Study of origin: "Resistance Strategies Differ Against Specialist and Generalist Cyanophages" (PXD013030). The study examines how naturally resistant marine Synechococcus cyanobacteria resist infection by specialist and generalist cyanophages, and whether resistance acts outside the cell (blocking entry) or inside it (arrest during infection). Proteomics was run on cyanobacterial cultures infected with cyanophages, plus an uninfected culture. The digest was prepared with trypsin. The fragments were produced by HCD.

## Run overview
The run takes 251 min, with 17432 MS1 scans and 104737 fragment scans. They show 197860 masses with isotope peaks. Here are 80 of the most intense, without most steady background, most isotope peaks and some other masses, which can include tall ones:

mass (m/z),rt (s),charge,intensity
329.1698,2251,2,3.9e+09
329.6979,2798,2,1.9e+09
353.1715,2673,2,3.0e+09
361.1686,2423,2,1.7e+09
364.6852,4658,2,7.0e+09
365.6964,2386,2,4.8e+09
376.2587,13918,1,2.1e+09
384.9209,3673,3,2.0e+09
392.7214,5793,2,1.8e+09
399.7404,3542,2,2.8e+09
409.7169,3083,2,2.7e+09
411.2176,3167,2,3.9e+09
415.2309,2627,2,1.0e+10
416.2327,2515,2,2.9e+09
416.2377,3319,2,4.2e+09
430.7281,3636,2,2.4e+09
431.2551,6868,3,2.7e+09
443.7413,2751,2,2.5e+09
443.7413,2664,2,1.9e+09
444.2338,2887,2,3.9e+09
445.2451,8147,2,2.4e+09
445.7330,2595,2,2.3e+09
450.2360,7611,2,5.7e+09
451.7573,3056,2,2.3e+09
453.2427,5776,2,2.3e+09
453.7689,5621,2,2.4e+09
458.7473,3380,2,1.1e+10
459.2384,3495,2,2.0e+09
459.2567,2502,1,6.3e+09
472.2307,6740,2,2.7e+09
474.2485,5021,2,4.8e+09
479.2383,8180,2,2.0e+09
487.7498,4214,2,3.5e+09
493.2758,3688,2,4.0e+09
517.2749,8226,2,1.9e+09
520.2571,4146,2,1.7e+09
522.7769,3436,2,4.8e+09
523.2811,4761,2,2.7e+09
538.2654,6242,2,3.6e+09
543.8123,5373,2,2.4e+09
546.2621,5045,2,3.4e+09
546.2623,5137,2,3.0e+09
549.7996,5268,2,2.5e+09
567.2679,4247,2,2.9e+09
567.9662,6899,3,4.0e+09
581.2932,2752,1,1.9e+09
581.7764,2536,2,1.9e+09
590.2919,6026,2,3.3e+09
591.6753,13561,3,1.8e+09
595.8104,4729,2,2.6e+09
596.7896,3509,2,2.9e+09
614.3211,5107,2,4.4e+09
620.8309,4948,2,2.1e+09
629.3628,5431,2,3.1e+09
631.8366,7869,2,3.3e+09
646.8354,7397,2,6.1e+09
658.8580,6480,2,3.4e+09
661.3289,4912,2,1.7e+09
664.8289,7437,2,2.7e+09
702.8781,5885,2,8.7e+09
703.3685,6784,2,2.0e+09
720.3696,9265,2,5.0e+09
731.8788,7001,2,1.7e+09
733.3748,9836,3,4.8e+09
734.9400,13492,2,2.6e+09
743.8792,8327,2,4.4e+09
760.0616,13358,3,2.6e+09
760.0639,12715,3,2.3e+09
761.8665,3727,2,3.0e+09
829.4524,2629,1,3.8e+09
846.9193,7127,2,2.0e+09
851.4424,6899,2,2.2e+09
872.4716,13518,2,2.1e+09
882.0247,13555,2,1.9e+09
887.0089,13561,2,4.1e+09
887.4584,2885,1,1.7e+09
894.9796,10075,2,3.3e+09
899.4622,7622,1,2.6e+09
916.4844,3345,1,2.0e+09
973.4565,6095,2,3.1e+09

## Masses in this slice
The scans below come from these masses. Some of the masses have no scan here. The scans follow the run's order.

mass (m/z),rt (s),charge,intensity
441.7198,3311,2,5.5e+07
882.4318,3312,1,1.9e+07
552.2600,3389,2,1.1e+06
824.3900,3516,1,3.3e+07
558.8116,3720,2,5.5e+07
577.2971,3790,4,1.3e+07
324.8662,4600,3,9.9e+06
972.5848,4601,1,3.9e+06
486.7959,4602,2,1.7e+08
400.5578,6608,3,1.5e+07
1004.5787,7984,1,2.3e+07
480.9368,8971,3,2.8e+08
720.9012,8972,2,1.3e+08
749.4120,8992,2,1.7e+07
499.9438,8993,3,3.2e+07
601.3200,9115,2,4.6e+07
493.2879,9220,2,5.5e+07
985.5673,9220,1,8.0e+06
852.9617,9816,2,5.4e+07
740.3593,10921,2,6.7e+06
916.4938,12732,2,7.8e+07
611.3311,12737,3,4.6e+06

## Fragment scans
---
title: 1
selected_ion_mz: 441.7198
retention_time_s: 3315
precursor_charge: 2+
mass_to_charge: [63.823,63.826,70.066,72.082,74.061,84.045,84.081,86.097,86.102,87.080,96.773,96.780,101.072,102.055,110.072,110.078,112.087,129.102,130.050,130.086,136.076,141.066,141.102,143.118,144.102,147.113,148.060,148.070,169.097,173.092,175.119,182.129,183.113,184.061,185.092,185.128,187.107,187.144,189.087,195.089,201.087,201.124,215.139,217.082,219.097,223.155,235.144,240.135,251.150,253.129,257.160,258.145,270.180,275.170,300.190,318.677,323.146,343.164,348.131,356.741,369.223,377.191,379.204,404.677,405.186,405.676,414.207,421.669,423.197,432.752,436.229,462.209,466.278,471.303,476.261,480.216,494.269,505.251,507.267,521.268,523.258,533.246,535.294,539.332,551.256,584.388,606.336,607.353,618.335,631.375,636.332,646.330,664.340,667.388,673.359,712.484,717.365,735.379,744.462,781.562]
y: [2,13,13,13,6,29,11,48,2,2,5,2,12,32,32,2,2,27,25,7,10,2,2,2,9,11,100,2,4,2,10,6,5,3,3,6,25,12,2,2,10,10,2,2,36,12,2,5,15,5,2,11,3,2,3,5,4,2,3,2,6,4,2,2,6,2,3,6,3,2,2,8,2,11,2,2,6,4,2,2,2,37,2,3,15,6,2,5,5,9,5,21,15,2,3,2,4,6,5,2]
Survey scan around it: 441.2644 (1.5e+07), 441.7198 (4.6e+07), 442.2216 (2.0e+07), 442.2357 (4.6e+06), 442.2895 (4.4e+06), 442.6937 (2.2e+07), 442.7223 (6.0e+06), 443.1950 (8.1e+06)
Peptide candidates:
1. EVGHGALAE (confidence 0.99)
Identified fragments: 72.082 V immonium, 84.045 E-H2O immonium, 86.097 L/I immonium, 102.055 a1, 110.072 H immonium, 130.050 y1-H2O, 148.060 y1, 185.128 internal-AL, 195.089 internal-GH, 201.087 y2-H2O, 201.124 a2, 219.097 y2, 258.145 a3, 323.146 internal-GHGA, 379.204 internal-HGAL, 405.186 b4-H2O, 423.197 b4, 462.209 b5-H2O, 480.216 b5, 523.258 a6, 533.246 b6-H2O, 551.256 b6, 646.330 b7-H2O, 664.340 b7, 717.365 b8-H2O, 735.379 b8

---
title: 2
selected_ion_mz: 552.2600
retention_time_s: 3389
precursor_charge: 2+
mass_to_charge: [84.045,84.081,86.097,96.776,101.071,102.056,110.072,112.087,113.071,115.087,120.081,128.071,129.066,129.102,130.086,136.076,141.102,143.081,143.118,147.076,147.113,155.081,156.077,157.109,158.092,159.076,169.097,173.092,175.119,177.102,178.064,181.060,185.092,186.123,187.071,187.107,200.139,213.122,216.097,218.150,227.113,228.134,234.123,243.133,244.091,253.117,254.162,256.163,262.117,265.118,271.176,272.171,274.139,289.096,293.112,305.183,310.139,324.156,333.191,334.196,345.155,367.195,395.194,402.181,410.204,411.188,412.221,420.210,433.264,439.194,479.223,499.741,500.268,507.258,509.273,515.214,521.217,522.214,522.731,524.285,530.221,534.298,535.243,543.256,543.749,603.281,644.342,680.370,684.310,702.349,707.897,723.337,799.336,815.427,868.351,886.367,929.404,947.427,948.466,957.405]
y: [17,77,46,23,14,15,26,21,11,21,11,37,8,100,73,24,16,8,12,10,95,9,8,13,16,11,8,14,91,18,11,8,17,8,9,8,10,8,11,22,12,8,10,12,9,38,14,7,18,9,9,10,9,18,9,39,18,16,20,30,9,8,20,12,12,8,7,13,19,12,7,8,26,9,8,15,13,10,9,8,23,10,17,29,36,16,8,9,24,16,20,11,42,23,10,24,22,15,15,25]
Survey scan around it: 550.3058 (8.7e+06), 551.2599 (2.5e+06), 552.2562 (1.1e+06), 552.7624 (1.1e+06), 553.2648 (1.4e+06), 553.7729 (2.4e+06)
Peptide candidates:
1. RPEWDDSAK (confidence 0.99)
Identified fragments: 84.045 E-H2O immonium, 84.081 K-NH3 immonium, 102.056 E immonium, 112.087 R-NH3 immonium, 129.102 y1-H2O, 130.086 y1-NH3, 147.113 y1, 200.139 y2-H2O, 218.150 y2, 254.162 b2, 305.183 y3, 420.210 y4, 535.243 y5, 543.256 precursor-H2O^2, 543.749 precursor-NH3^2, 684.310 b5, 799.336 b6, 868.351 b7-H2O, 886.367 b7, 929.404 y8-H2O, 947.427 y8, 957.405 b8

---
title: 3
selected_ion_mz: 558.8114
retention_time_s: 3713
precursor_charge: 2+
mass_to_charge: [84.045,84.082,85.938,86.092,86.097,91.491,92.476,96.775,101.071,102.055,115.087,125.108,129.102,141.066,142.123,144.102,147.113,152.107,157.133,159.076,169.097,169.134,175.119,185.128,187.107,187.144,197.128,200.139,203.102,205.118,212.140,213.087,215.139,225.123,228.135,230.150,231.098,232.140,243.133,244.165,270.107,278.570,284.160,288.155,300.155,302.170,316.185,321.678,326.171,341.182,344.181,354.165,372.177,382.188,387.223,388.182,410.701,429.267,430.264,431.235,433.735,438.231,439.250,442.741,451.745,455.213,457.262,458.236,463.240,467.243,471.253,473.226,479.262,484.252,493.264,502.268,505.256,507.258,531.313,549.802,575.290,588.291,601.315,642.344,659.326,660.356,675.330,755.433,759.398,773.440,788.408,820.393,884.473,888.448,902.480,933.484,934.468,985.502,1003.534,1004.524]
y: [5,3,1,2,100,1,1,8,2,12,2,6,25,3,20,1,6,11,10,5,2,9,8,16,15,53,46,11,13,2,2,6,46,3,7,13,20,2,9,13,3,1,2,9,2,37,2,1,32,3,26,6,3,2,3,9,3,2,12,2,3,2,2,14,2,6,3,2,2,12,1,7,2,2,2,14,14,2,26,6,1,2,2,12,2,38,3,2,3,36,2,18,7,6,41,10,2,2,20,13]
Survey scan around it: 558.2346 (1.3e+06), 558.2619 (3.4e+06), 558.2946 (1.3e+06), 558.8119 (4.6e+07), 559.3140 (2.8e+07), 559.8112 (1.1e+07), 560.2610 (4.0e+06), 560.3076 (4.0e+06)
Peptide candidates:
1. LTELETK[Carboxymethyl]PK (confidence 0.25)
2. LTELETKPK[Carboxymethyl] (confidence 0.25)
Identified fragments for the first candidate: 84.045 E-H2O immonium, 84.082 K-NH3 immonium, 86.097 L/I immonium, 102.055 E immonium, 129.102 y1-H2O, 147.113 y1, 187.144 a2, 197.128 b2-H2O, 203.102 internal-TE-CO, 213.087 internal-TE-H2O, 215.139 b2, 225.123 internal-EL-H2O, 231.098 internal-TE, 243.133 internal-EL, 244.165 y2, 284.160 internal-K[Carboxymethyl]P, 288.155 internal-TK[Carboxymethyl], 316.185 a3, 321.678 y5-H2O^2, 326.171 b3-H2O, 344.181 b3, 354.165 internal-ELE-H2O, 372.177 internal-ELE, 387.223 y6^2, 429.267 a4, 430.264 y3, 439.250 b4-H2O, 442.741 y7-H2O^2, 451.745 y7^2, 457.262 b4, 473.226 internal-TELE, 493.264 y8-H2O^2, 502.268 y8^2, 531.313 y4, 549.802 precursor-H2O^2, 642.344 y5-H2O, 660.356 y5, 755.433 y6-H2O, 773.440 y6, 884.473 y7-H2O, 902.480 y7, 1003.534 y8, 1004.524 y8 M+1

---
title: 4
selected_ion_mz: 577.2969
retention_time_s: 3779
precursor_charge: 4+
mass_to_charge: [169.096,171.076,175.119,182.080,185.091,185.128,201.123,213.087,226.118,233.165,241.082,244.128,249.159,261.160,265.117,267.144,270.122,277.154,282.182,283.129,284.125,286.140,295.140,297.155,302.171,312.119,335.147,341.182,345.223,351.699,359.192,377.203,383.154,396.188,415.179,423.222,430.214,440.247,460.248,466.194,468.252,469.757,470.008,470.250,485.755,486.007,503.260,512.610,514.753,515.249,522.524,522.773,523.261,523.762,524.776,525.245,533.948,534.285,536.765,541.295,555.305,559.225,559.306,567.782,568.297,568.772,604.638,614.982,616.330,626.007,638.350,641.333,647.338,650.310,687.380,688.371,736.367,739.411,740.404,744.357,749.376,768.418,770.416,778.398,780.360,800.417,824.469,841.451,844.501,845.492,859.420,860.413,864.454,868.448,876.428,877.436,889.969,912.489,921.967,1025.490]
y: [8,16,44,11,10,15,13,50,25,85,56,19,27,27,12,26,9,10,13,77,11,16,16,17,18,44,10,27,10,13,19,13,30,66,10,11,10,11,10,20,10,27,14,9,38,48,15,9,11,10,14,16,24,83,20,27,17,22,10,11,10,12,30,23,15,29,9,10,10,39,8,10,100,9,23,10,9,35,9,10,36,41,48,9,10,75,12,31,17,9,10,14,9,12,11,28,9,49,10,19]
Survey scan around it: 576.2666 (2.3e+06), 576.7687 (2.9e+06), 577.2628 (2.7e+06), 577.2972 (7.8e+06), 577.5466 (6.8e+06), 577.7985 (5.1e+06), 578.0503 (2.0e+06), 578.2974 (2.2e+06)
Peptide candidates: no peptide assigned

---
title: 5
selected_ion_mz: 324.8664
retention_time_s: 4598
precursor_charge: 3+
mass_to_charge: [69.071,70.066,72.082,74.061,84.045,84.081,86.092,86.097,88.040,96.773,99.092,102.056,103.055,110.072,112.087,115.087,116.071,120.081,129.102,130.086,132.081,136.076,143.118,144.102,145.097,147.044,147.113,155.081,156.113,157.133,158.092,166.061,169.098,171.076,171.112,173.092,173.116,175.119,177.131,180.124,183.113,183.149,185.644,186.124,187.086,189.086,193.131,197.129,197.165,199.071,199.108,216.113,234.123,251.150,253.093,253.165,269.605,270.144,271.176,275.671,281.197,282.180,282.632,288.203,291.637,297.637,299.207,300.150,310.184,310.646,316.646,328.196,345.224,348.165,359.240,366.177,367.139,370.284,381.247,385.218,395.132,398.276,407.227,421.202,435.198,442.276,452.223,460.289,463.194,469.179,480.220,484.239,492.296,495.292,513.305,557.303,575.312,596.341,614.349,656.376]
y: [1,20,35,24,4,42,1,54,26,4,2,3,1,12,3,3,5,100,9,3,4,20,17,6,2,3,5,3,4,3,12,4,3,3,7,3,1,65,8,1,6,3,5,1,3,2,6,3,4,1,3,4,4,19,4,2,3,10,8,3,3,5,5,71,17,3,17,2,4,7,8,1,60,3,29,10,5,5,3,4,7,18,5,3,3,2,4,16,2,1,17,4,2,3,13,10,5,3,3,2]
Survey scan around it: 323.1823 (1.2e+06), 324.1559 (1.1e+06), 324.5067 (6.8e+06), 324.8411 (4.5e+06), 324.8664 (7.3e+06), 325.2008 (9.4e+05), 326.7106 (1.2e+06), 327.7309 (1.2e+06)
Peptide candidates:
1. KGLVDTALR (confidence 0.99)
Identified fragments: 72.082 V immonium, 74.061 T immonium, 84.081 K-NH3 immonium, 86.097 L/I immonium, 88.040 D immonium, 112.087 R-NH3 immonium, 158.092 y1-NH3, 169.098 b2-NH3, 175.119 y1, 180.124 y3^2, 186.124 b2, 271.176 y2-NH3, 281.197 b3-H2O, 282.180 b3-NH3, 288.203 y2, 299.207 b3, 359.240 y3, 370.284 a4, 381.247 b4-NH3, 398.276 b4, 442.276 y4-H2O, 460.289 y4, 495.292 b5-H2O, 513.305 b5, 557.303 y5-H2O, 575.312 y5, 596.341 b6-H2O, 614.349 b6, 656.376 y6-H2O

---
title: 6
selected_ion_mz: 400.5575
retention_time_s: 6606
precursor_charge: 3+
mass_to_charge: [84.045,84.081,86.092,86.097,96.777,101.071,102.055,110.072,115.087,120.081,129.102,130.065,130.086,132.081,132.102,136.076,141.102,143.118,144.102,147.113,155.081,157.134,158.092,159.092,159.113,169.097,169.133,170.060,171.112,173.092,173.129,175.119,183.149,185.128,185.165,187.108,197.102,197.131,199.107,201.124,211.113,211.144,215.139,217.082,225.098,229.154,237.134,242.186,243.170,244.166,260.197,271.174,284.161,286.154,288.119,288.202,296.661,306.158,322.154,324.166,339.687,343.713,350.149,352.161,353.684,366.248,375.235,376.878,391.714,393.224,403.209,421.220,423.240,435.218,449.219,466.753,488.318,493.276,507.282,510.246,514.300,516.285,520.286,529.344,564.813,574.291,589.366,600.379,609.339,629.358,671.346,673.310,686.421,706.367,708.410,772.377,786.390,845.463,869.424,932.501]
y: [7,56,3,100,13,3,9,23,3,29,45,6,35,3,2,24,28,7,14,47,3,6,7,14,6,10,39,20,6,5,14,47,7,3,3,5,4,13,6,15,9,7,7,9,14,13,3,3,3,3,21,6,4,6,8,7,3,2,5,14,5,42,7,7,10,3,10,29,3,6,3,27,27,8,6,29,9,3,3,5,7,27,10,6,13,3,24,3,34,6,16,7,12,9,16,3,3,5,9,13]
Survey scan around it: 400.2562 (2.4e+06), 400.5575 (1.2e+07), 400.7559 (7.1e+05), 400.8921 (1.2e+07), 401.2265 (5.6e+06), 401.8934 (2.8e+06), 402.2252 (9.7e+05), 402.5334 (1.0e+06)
Peptide candidates:
1. APVSHVWYLK (confidence 0.99)
Identified fragments: 84.081 K-NH3 immonium, 86.097 L/I immonium, 110.072 H immonium, 129.102 y1-H2O, 130.086 y1-NH3, 136.076 Y immonium, 141.102 a2, 147.113 y1, 159.092 W immonium, 169.097 b2, 242.186 y2-H2O, 243.170 y2-NH3, 260.197 y2, 284.161 internal-PVS, 296.661 y4-NH3^2, 306.158 internal-VSH-H2O, 324.166 internal-VSH, 376.878 y9^3, 421.220 internal-PVSH, 423.240 y6^2, 449.219 internal-VWY, 466.753 y7^2, 507.282 y8-H2O^2, 510.246 internal-SHVW, 516.285 y8^2, 520.286 internal-PVSHV, 564.813 y9^2, 609.339 y4, 706.367 internal-PVSHVW, 708.410 y5, 845.463 y6, 932.501 y7

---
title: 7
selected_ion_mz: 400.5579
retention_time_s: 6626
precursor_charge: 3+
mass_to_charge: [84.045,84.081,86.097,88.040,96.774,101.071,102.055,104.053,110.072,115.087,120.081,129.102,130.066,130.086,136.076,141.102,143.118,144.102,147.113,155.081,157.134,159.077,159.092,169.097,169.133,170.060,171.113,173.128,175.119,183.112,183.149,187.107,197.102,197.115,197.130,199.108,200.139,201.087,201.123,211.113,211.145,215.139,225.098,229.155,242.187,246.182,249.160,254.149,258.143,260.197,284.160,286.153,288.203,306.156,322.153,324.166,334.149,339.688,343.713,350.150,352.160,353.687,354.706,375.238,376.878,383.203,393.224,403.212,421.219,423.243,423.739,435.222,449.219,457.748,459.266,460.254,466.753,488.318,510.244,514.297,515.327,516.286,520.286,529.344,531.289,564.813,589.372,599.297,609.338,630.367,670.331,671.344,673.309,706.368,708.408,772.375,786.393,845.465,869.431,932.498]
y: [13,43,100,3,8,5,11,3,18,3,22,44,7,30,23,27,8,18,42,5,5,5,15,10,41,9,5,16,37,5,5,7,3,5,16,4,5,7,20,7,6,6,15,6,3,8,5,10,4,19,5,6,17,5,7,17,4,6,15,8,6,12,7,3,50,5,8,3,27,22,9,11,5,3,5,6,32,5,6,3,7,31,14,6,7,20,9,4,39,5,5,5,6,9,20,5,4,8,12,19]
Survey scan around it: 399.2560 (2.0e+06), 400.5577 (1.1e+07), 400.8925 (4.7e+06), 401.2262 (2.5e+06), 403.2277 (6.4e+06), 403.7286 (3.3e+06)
The same precursor as scan 6 and at about the same time. Recurring here: scan 6's y4, y5, y6, y7, y7^2, y8^2, y9^2 and y9^3.
Peptide candidates:
1. APVSHVWYLK (confidence 0.99)
Identified fragments: 84.081 K-NH3 immonium, 86.097 L/I immonium, 110.072 H immonium, 129.102 y1-H2O, 130.086 y1-NH3, 136.076 Y immonium, 141.102 a2, 147.113 y1, 159.092 W immonium, 169.097 b2, 242.187 y2-H2O, 260.197 y2, 284.160 internal-PVS, 306.156 internal-VSH-H2O, 324.166 internal-VSH, 354.706 y5^2, 376.878 y9^3, 421.219 internal-PVSH, 449.219 internal-VWY, 457.748 y7-H2O^2, 466.753 y7^2, 510.244 internal-SHVW, 516.286 y8^2, 520.286 internal-PVSHV, 564.813 y9^2, 609.338 y4, 706.368 internal-PVSHVW, 708.408 y5, 845.465 y6, 932.498 y7

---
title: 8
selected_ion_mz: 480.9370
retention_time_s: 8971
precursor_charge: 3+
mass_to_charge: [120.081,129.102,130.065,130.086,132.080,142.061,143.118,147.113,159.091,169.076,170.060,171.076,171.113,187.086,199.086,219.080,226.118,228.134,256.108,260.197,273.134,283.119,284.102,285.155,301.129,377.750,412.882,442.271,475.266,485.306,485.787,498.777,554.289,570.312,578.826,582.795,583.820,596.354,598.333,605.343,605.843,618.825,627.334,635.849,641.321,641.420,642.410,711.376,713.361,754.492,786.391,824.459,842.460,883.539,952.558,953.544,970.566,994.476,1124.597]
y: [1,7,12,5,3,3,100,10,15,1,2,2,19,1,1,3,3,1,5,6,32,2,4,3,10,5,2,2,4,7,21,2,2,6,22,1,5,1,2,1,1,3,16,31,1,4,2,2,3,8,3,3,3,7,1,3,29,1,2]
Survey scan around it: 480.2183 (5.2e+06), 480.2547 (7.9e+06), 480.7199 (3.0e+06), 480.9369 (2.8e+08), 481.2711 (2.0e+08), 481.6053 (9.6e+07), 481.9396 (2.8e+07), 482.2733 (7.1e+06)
Peptide candidates:
1. GLNWSELRPQLK (confidence 0.99)
Identified fragments: 129.102 y1-H2O, 130.086 y1-NH3, 143.118 a2, 147.113 y1, 159.091 W immonium, 171.113 b2, 226.118 internal-PQ, 228.134 internal-LN, 260.197 y2, 273.134 internal-NW-CO, 285.155 b3, 301.129 internal-NW, 377.750 y6^2, 442.271 y7^2, 485.306 y4, 485.787 y8^2, 570.312 y9-NH3^2, 578.826 y9^2, 582.795 b10-NH3^2, 627.334 y10-NH3^2, 635.849 y10^2, 754.492 y6, 883.539 y7, 952.558 y8-H2O, 953.544 y8-NH3, 970.566 y8

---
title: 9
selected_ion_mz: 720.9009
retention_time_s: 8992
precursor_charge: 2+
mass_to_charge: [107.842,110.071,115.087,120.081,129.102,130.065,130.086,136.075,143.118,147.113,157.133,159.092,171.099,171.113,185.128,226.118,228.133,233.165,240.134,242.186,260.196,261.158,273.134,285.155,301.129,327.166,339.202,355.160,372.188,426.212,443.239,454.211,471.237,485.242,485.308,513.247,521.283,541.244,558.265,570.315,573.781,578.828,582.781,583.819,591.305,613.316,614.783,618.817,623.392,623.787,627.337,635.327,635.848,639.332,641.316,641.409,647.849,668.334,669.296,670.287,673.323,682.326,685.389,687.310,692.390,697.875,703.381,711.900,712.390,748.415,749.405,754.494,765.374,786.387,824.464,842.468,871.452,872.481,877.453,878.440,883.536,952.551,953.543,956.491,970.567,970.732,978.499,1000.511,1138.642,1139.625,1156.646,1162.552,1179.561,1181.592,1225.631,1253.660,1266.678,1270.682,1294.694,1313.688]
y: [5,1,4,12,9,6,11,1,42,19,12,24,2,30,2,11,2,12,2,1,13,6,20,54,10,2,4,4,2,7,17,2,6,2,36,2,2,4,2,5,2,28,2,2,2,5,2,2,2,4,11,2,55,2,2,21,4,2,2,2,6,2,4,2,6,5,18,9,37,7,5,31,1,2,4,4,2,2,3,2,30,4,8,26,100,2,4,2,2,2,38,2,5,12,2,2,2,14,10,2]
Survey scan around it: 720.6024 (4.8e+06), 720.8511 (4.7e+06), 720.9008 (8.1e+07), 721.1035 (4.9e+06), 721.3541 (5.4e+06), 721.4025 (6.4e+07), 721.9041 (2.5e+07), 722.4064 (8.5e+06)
The same neutral mass as scan 8, in a different charge state and at about the same time. Recurring here: scan 8's y1, y2, y4, y6, y7, y8, y9^2 and y10^2.
Peptide candidates:
1. GLNWSELRPQLK (confidence 0.99)
Identified fragments: 129.102 y1-H2O, 130.086 y1-NH3, 143.118 a2, 147.113 y1, 159.092 W immonium, 171.113 b2, 226.118 internal-PQ, 228.133 internal-LN, 242.186 y2-H2O, 260.196 y2, 273.134 internal-NW-CO, 285.155 b3, 301.129 internal-NW, 339.202 internal-PQL, 443.239 a4, 454.211 b4-NH3, 471.237 b4, 485.308 y4, 541.244 b5-NH3, 558.265 b5, 570.315 y9-NH3^2, 578.828 y9^2, 591.305 b10^2, 627.337 y10-NH3^2, 635.848 y10^2, 639.332 b11-NH3^2, 641.409 y5, 647.849 b11^2, 669.296 b6-H2O, 670.287 b6-NH3, 687.310 b6, 692.390 y11^2, 711.900 precursor-H2O^2, 712.390 precursor-NH3^2, 754.494 y6, 883.536 y7, 952.551 y8-H2O, 953.543 y8-NH3, 956.491 b8, 970.567 y8, 1138.642 y9-H2O, 1139.625 y9-NH3, 1156.646 y9, 1253.660 y10-NH3, 1266.678 a11, 1270.682 y10, 1294.694 b11

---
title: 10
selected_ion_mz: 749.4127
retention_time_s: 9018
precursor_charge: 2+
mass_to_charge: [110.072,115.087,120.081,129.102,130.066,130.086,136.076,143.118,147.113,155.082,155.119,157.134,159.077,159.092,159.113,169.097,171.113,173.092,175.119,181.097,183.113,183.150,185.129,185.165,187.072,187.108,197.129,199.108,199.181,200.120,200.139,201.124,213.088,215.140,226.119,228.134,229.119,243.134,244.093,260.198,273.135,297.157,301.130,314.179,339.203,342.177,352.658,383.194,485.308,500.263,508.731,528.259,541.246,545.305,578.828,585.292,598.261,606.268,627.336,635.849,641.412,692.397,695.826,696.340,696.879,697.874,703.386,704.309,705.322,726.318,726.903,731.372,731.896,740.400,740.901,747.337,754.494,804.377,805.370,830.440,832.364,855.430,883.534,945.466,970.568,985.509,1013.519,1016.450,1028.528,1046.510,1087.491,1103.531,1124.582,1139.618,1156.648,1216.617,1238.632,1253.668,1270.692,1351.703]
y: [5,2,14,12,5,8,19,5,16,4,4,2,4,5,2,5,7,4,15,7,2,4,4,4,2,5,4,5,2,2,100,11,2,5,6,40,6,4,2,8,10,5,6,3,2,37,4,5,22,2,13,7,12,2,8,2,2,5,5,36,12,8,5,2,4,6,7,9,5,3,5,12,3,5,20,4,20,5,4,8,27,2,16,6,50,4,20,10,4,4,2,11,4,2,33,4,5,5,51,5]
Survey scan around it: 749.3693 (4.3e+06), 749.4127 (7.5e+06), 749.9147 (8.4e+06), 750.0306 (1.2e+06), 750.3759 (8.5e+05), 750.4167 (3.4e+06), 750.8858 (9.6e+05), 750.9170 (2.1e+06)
Compared with scan 8, the neutral mass is about 57.02 Da heavier. Recurring here: that scan's y1, y2, y4, y6, y7, y8, y9^2 and y10^2. Moved by the same mass: scan 8's b2 to 228.134, b3 to 342.177.
Peptide candidates:
1. [Carbamidomethyl]-GLNWSELRPQLK (confidence 0.85)
Identified fragments: 129.102 y1-H2O, 130.086 y1-NH3, 147.113 y1, 159.092 W immonium, 200.139 a2, 215.140 internal-EL-CO, 226.119 internal-PQ, 228.134 b2, 243.134 internal-EL, 260.198 y2, 273.135 internal-NW-CO, 301.130 internal-NW, 314.179 a3, 339.203 internal-PQL, 342.177 b3, 485.308 y4, 500.263 a4, 528.259 b4, 578.828 y9^2, 598.261 b5-NH3, 627.336 y10-NH3^2, 635.849 y10^2, 641.412 y5, 692.397 y11^2, 726.318 b6-H2O, 740.400 precursor-H2O^2, 740.901 precursor-NH3^2, 754.494 y6, 883.534 y7, 970.568 y8, 985.509 a8, 1013.519 b8, 1139.618 y9-NH3, 1156.648 y9, 1238.632 b10, 1253.668 y10-NH3, 1270.692 y10, 1351.703 b11

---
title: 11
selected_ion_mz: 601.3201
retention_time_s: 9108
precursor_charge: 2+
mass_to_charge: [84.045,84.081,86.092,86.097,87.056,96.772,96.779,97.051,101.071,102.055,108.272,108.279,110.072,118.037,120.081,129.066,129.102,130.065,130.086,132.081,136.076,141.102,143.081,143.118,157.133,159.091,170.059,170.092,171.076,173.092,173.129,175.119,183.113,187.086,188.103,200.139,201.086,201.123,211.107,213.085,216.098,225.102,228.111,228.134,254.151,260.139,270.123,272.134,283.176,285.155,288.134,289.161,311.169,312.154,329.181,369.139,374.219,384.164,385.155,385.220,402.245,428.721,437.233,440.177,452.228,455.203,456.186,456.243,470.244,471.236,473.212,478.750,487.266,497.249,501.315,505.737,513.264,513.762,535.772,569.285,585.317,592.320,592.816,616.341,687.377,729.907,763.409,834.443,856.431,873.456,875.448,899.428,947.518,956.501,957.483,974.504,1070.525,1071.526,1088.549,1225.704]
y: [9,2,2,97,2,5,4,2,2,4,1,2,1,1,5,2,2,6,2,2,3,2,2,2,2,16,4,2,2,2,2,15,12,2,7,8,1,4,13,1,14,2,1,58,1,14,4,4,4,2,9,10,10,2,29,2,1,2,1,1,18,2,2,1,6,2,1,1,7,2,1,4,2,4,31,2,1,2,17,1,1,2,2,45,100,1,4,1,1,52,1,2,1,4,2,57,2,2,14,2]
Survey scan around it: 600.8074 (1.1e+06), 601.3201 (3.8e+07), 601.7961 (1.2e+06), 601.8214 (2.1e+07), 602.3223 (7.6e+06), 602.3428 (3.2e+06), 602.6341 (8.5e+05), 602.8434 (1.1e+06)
Peptide candidates:
1. LNTWADVLNR (confidence 0.65)
2. INTWADVLNR (confidence 0.35)
Identified fragments for the first candidate: 86.097 L/I immonium, 87.056 N immonium, 159.091 W immonium, 175.119 y1, 188.103 internal-NT-CO, 200.139 a2, 211.107 b2-NH3, 216.098 internal-NT, 228.134 b2, 260.139 internal-TW-CO, 270.123 internal-TW-H2O, 272.134 y2-NH3, 288.134 internal-TW, 289.161 y2, 311.169 b3-H2O, 312.154 b3-NH3, 329.181 b3, 385.220 y3-NH3, 402.245 y3, 428.721 y7-NH3^2, 437.233 y7^2, 473.212 internal-NTWA, 478.750 y8-H2O^2, 497.249 b4-H2O, 501.315 y4, 535.772 y9-H2O^2, 616.341 y5, 687.377 y6, 856.431 y7-NH3, 873.456 y7, 956.501 y8-H2O, 957.483 y8-NH3, 974.504 y8, 1071.526 y9-NH3, 1088.549 y9

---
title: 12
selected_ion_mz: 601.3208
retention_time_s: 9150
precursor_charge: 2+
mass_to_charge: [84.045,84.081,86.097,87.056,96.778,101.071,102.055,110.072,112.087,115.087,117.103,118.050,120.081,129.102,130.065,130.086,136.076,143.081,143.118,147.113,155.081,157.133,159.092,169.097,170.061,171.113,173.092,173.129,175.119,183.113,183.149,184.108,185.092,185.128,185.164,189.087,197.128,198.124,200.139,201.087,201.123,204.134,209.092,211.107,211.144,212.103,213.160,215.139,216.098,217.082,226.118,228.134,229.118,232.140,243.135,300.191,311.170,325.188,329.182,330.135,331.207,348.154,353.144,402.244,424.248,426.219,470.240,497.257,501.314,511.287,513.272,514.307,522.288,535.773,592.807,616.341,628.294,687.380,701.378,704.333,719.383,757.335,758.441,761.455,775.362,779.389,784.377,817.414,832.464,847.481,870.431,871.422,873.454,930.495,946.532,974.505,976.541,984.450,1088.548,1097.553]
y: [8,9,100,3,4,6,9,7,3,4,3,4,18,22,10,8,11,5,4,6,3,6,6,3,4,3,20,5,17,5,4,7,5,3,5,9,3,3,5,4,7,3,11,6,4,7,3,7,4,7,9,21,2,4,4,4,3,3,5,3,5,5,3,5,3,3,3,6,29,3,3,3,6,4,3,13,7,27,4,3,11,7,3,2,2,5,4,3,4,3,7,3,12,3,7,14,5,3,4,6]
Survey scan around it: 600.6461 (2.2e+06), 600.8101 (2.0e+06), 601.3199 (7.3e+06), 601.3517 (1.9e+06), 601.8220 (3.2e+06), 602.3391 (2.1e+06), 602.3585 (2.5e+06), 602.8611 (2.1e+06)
Peptide candidates:
1. LNTWADVLNR (confidence 0.65)
2. INTWADVLNR (confidence 0.35)
Identified fragments for the first candidate: 86.097 L/I immonium, 87.056 N immonium, 112.087 R-NH3 immonium, 159.092 W immonium, 175.119 y1, 200.139 a2, 211.107 b2-NH3, 228.134 b2, 311.170 b3-H2O, 329.182 b3, 402.244 y3, 501.314 y4, 535.773 y9-H2O^2, 592.807 precursor-NH3^2, 616.341 y5, 687.380 y6, 873.454 y7, 974.505 y8, 1088.548 y9

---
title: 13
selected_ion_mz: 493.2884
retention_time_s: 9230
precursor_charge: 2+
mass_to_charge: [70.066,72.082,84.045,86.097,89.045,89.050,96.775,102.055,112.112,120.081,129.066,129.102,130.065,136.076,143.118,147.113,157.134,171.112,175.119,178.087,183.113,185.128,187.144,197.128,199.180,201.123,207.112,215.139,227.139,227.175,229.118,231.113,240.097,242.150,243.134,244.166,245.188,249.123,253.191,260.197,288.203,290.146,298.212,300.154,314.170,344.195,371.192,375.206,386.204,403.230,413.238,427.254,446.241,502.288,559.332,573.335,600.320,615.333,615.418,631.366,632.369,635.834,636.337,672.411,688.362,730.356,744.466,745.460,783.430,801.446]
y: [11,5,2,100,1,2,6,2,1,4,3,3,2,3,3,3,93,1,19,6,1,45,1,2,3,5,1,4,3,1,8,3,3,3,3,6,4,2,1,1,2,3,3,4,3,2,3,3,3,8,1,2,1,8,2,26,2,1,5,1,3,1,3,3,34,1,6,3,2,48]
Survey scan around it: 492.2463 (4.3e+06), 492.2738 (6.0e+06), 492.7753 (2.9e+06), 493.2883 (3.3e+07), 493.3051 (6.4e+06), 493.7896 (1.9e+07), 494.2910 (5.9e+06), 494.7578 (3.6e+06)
Peptide candidates:
1. ALELLAMPK (confidence 0.85)
Identified fragments: 70.066 P immonium, 84.045 E-H2O immonium, 86.097 L/I immonium, 102.055 E immonium, 129.102 y1-H2O, 147.113 y1, 157.134 a2, 185.128 b2, 199.180 internal-LL-CO, 215.139 internal-LE-CO, 227.139 y2-NH3, 227.175 internal-LL, 243.134 internal-LE, 244.166 y2, 298.212 internal-LLA, 314.170 b3, 375.206 y3, 427.254 b4, 446.241 y4, 559.332 y5, 672.411 y6, 801.446 y7

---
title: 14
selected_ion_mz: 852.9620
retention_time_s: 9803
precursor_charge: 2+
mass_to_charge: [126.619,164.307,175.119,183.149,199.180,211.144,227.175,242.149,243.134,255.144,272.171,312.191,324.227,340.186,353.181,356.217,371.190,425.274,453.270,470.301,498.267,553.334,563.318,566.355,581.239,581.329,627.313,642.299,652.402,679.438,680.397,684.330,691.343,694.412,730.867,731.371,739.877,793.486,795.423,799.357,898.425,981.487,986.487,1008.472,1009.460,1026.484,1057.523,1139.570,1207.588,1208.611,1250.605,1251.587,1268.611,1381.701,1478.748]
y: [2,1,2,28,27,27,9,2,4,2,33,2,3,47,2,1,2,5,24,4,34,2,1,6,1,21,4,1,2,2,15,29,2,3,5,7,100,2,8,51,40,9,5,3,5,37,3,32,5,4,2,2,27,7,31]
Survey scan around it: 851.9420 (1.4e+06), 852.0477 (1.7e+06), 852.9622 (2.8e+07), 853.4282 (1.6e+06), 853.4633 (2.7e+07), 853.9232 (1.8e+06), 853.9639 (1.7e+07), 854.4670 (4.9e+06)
Peptide candidates: no confident match

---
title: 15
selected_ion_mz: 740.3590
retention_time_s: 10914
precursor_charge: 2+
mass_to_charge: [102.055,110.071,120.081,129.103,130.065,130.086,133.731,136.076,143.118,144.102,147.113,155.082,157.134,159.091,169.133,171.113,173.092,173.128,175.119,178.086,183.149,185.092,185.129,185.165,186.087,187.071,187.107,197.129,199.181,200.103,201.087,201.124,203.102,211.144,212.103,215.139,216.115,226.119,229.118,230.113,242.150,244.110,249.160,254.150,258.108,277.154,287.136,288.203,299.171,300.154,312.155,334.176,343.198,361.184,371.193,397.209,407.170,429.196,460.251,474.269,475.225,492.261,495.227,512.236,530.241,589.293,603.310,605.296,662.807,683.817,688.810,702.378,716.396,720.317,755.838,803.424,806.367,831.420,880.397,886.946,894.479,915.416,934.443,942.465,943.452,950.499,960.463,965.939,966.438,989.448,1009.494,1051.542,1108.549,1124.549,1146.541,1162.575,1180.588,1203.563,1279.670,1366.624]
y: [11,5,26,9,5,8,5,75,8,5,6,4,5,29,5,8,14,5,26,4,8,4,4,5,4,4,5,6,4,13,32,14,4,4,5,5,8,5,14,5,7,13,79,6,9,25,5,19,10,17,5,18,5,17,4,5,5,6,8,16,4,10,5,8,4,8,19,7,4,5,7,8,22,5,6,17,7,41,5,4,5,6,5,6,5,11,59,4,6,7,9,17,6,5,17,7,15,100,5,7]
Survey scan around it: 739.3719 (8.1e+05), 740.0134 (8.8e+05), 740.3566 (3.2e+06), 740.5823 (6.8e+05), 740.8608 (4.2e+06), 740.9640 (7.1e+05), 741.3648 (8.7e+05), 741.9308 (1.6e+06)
Peptide candidates:
1. LYGWEDLELGER (confidence 0.99)
Identified fragments: 102.055 E immonium, 136.076 Y immonium, 143.118 internal-LG-CO, 159.091 W immonium, 171.113 internal-LG, 175.119 y1, 187.071 internal-GE, 201.124 internal-DL-CO, 216.115 internal-GW-CO, 229.118 internal-DL, 244.110 internal-GW, 249.160 a2, 277.154 b2, 287.136 y2-NH3, 300.154 internal-ELG, 334.176 b3, 361.184 y3, 407.170 internal-YGW, 429.196 internal-ELGE, 474.269 y4, 603.310 y5, 683.817 y11^2, 716.396 y6, 831.420 y7, 960.463 y8, 1146.541 y9, 1203.563 y10, 1366.624 y11

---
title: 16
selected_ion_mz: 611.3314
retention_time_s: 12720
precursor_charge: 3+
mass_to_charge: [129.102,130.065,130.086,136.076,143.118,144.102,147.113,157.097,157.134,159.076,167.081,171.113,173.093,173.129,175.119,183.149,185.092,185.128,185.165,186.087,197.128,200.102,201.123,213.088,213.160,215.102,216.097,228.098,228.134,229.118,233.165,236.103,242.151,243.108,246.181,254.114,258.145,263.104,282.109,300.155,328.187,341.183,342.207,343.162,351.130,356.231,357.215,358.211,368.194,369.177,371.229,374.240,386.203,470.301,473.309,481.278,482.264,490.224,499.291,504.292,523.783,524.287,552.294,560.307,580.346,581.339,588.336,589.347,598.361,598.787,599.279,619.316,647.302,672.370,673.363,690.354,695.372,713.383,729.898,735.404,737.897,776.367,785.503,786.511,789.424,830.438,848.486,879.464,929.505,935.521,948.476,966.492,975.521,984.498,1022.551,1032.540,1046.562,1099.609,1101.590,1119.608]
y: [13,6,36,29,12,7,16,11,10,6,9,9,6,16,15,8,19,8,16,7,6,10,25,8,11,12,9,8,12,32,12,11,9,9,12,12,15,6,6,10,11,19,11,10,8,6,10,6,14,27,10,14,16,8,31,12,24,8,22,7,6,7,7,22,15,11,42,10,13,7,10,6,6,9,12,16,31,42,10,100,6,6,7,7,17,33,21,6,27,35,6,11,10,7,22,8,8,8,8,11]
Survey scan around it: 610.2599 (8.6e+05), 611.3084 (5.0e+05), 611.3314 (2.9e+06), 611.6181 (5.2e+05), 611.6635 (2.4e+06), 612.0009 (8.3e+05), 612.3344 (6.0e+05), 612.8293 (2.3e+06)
Peptide candidates:
1. QTGVLVDPSSLFDVQVK (confidence 0.99)
Identified fragments: 129.102 y1-H2O, 130.086 y1-NH3, 147.113 y1, 157.097 internal-GV, 159.076 internal-TG, 167.081 internal-PS-H2O, 173.129 internal-SL-CO, 185.092 internal-PS, 185.165 internal-VL-CO, 201.123 internal-SL, 213.088 b2-NH3, 213.160 internal-VL, 215.102 internal-VD, 228.134 internal-VQ, 246.181 y2, 258.145 internal-TGV, 263.104 internal-FD, 328.187 internal-LVD, 343.162 internal-DVQ, 356.231 y3-H2O, 357.215 y3-NH3, 358.211 a4, 369.177 b4-NH3, 371.229 internal-TGVL, 374.240 y3, 386.203 b4, 473.309 y4, 481.278 b5-H2O, 482.264 b5-NH3, 490.224 internal-FDVQ, 499.291 b5, 560.307 y10^2, 580.346 b6-H2O, 581.339 b6-H2O M+1, 588.336 y5, 589.347 y5 M+1, 598.361 b6, 647.302 internal-PSSLFD, 695.372 b7-H2O, 713.383 b7, 735.404 y6, 848.486 y7, 879.464 b9-H2O, 935.521 y8, 966.492 b10-H2O, 984.498 b10, 1022.551 y9, 1101.590 y10-H2O, 1119.608 y10

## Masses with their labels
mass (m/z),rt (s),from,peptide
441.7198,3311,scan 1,EVGHGALAE
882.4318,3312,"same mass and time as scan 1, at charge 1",EVGHGALAE
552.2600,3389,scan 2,RPEWDDSAK
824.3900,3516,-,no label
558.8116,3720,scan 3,LTELETK[Carboxymethyl]PK (only a guess)
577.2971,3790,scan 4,no label
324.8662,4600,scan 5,KGLVDTALR
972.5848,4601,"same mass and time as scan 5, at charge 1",KGLVDTALR
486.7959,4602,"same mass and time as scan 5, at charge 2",KGLVDTALR
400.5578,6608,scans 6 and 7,APVSHVWYLK
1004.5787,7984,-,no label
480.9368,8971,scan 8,GLNWSELRPQLK
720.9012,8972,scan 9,GLNWSELRPQLK
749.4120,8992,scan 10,[Carbamidomethyl]-GLNWSELRPQLK
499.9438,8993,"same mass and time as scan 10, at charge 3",[Carbamidomethyl]-GLNWSELRPQLK
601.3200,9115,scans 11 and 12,LNTWADVLNR (I or L uncertain)
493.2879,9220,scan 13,ALELLAMPK
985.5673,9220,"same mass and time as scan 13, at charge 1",ALELLAMPK
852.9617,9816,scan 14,no label
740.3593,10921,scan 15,LYGWEDLELGER
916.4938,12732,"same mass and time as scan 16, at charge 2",QTGVLVDPSSLFDVQVK
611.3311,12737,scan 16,QTGVLVDPSSLFDVQVK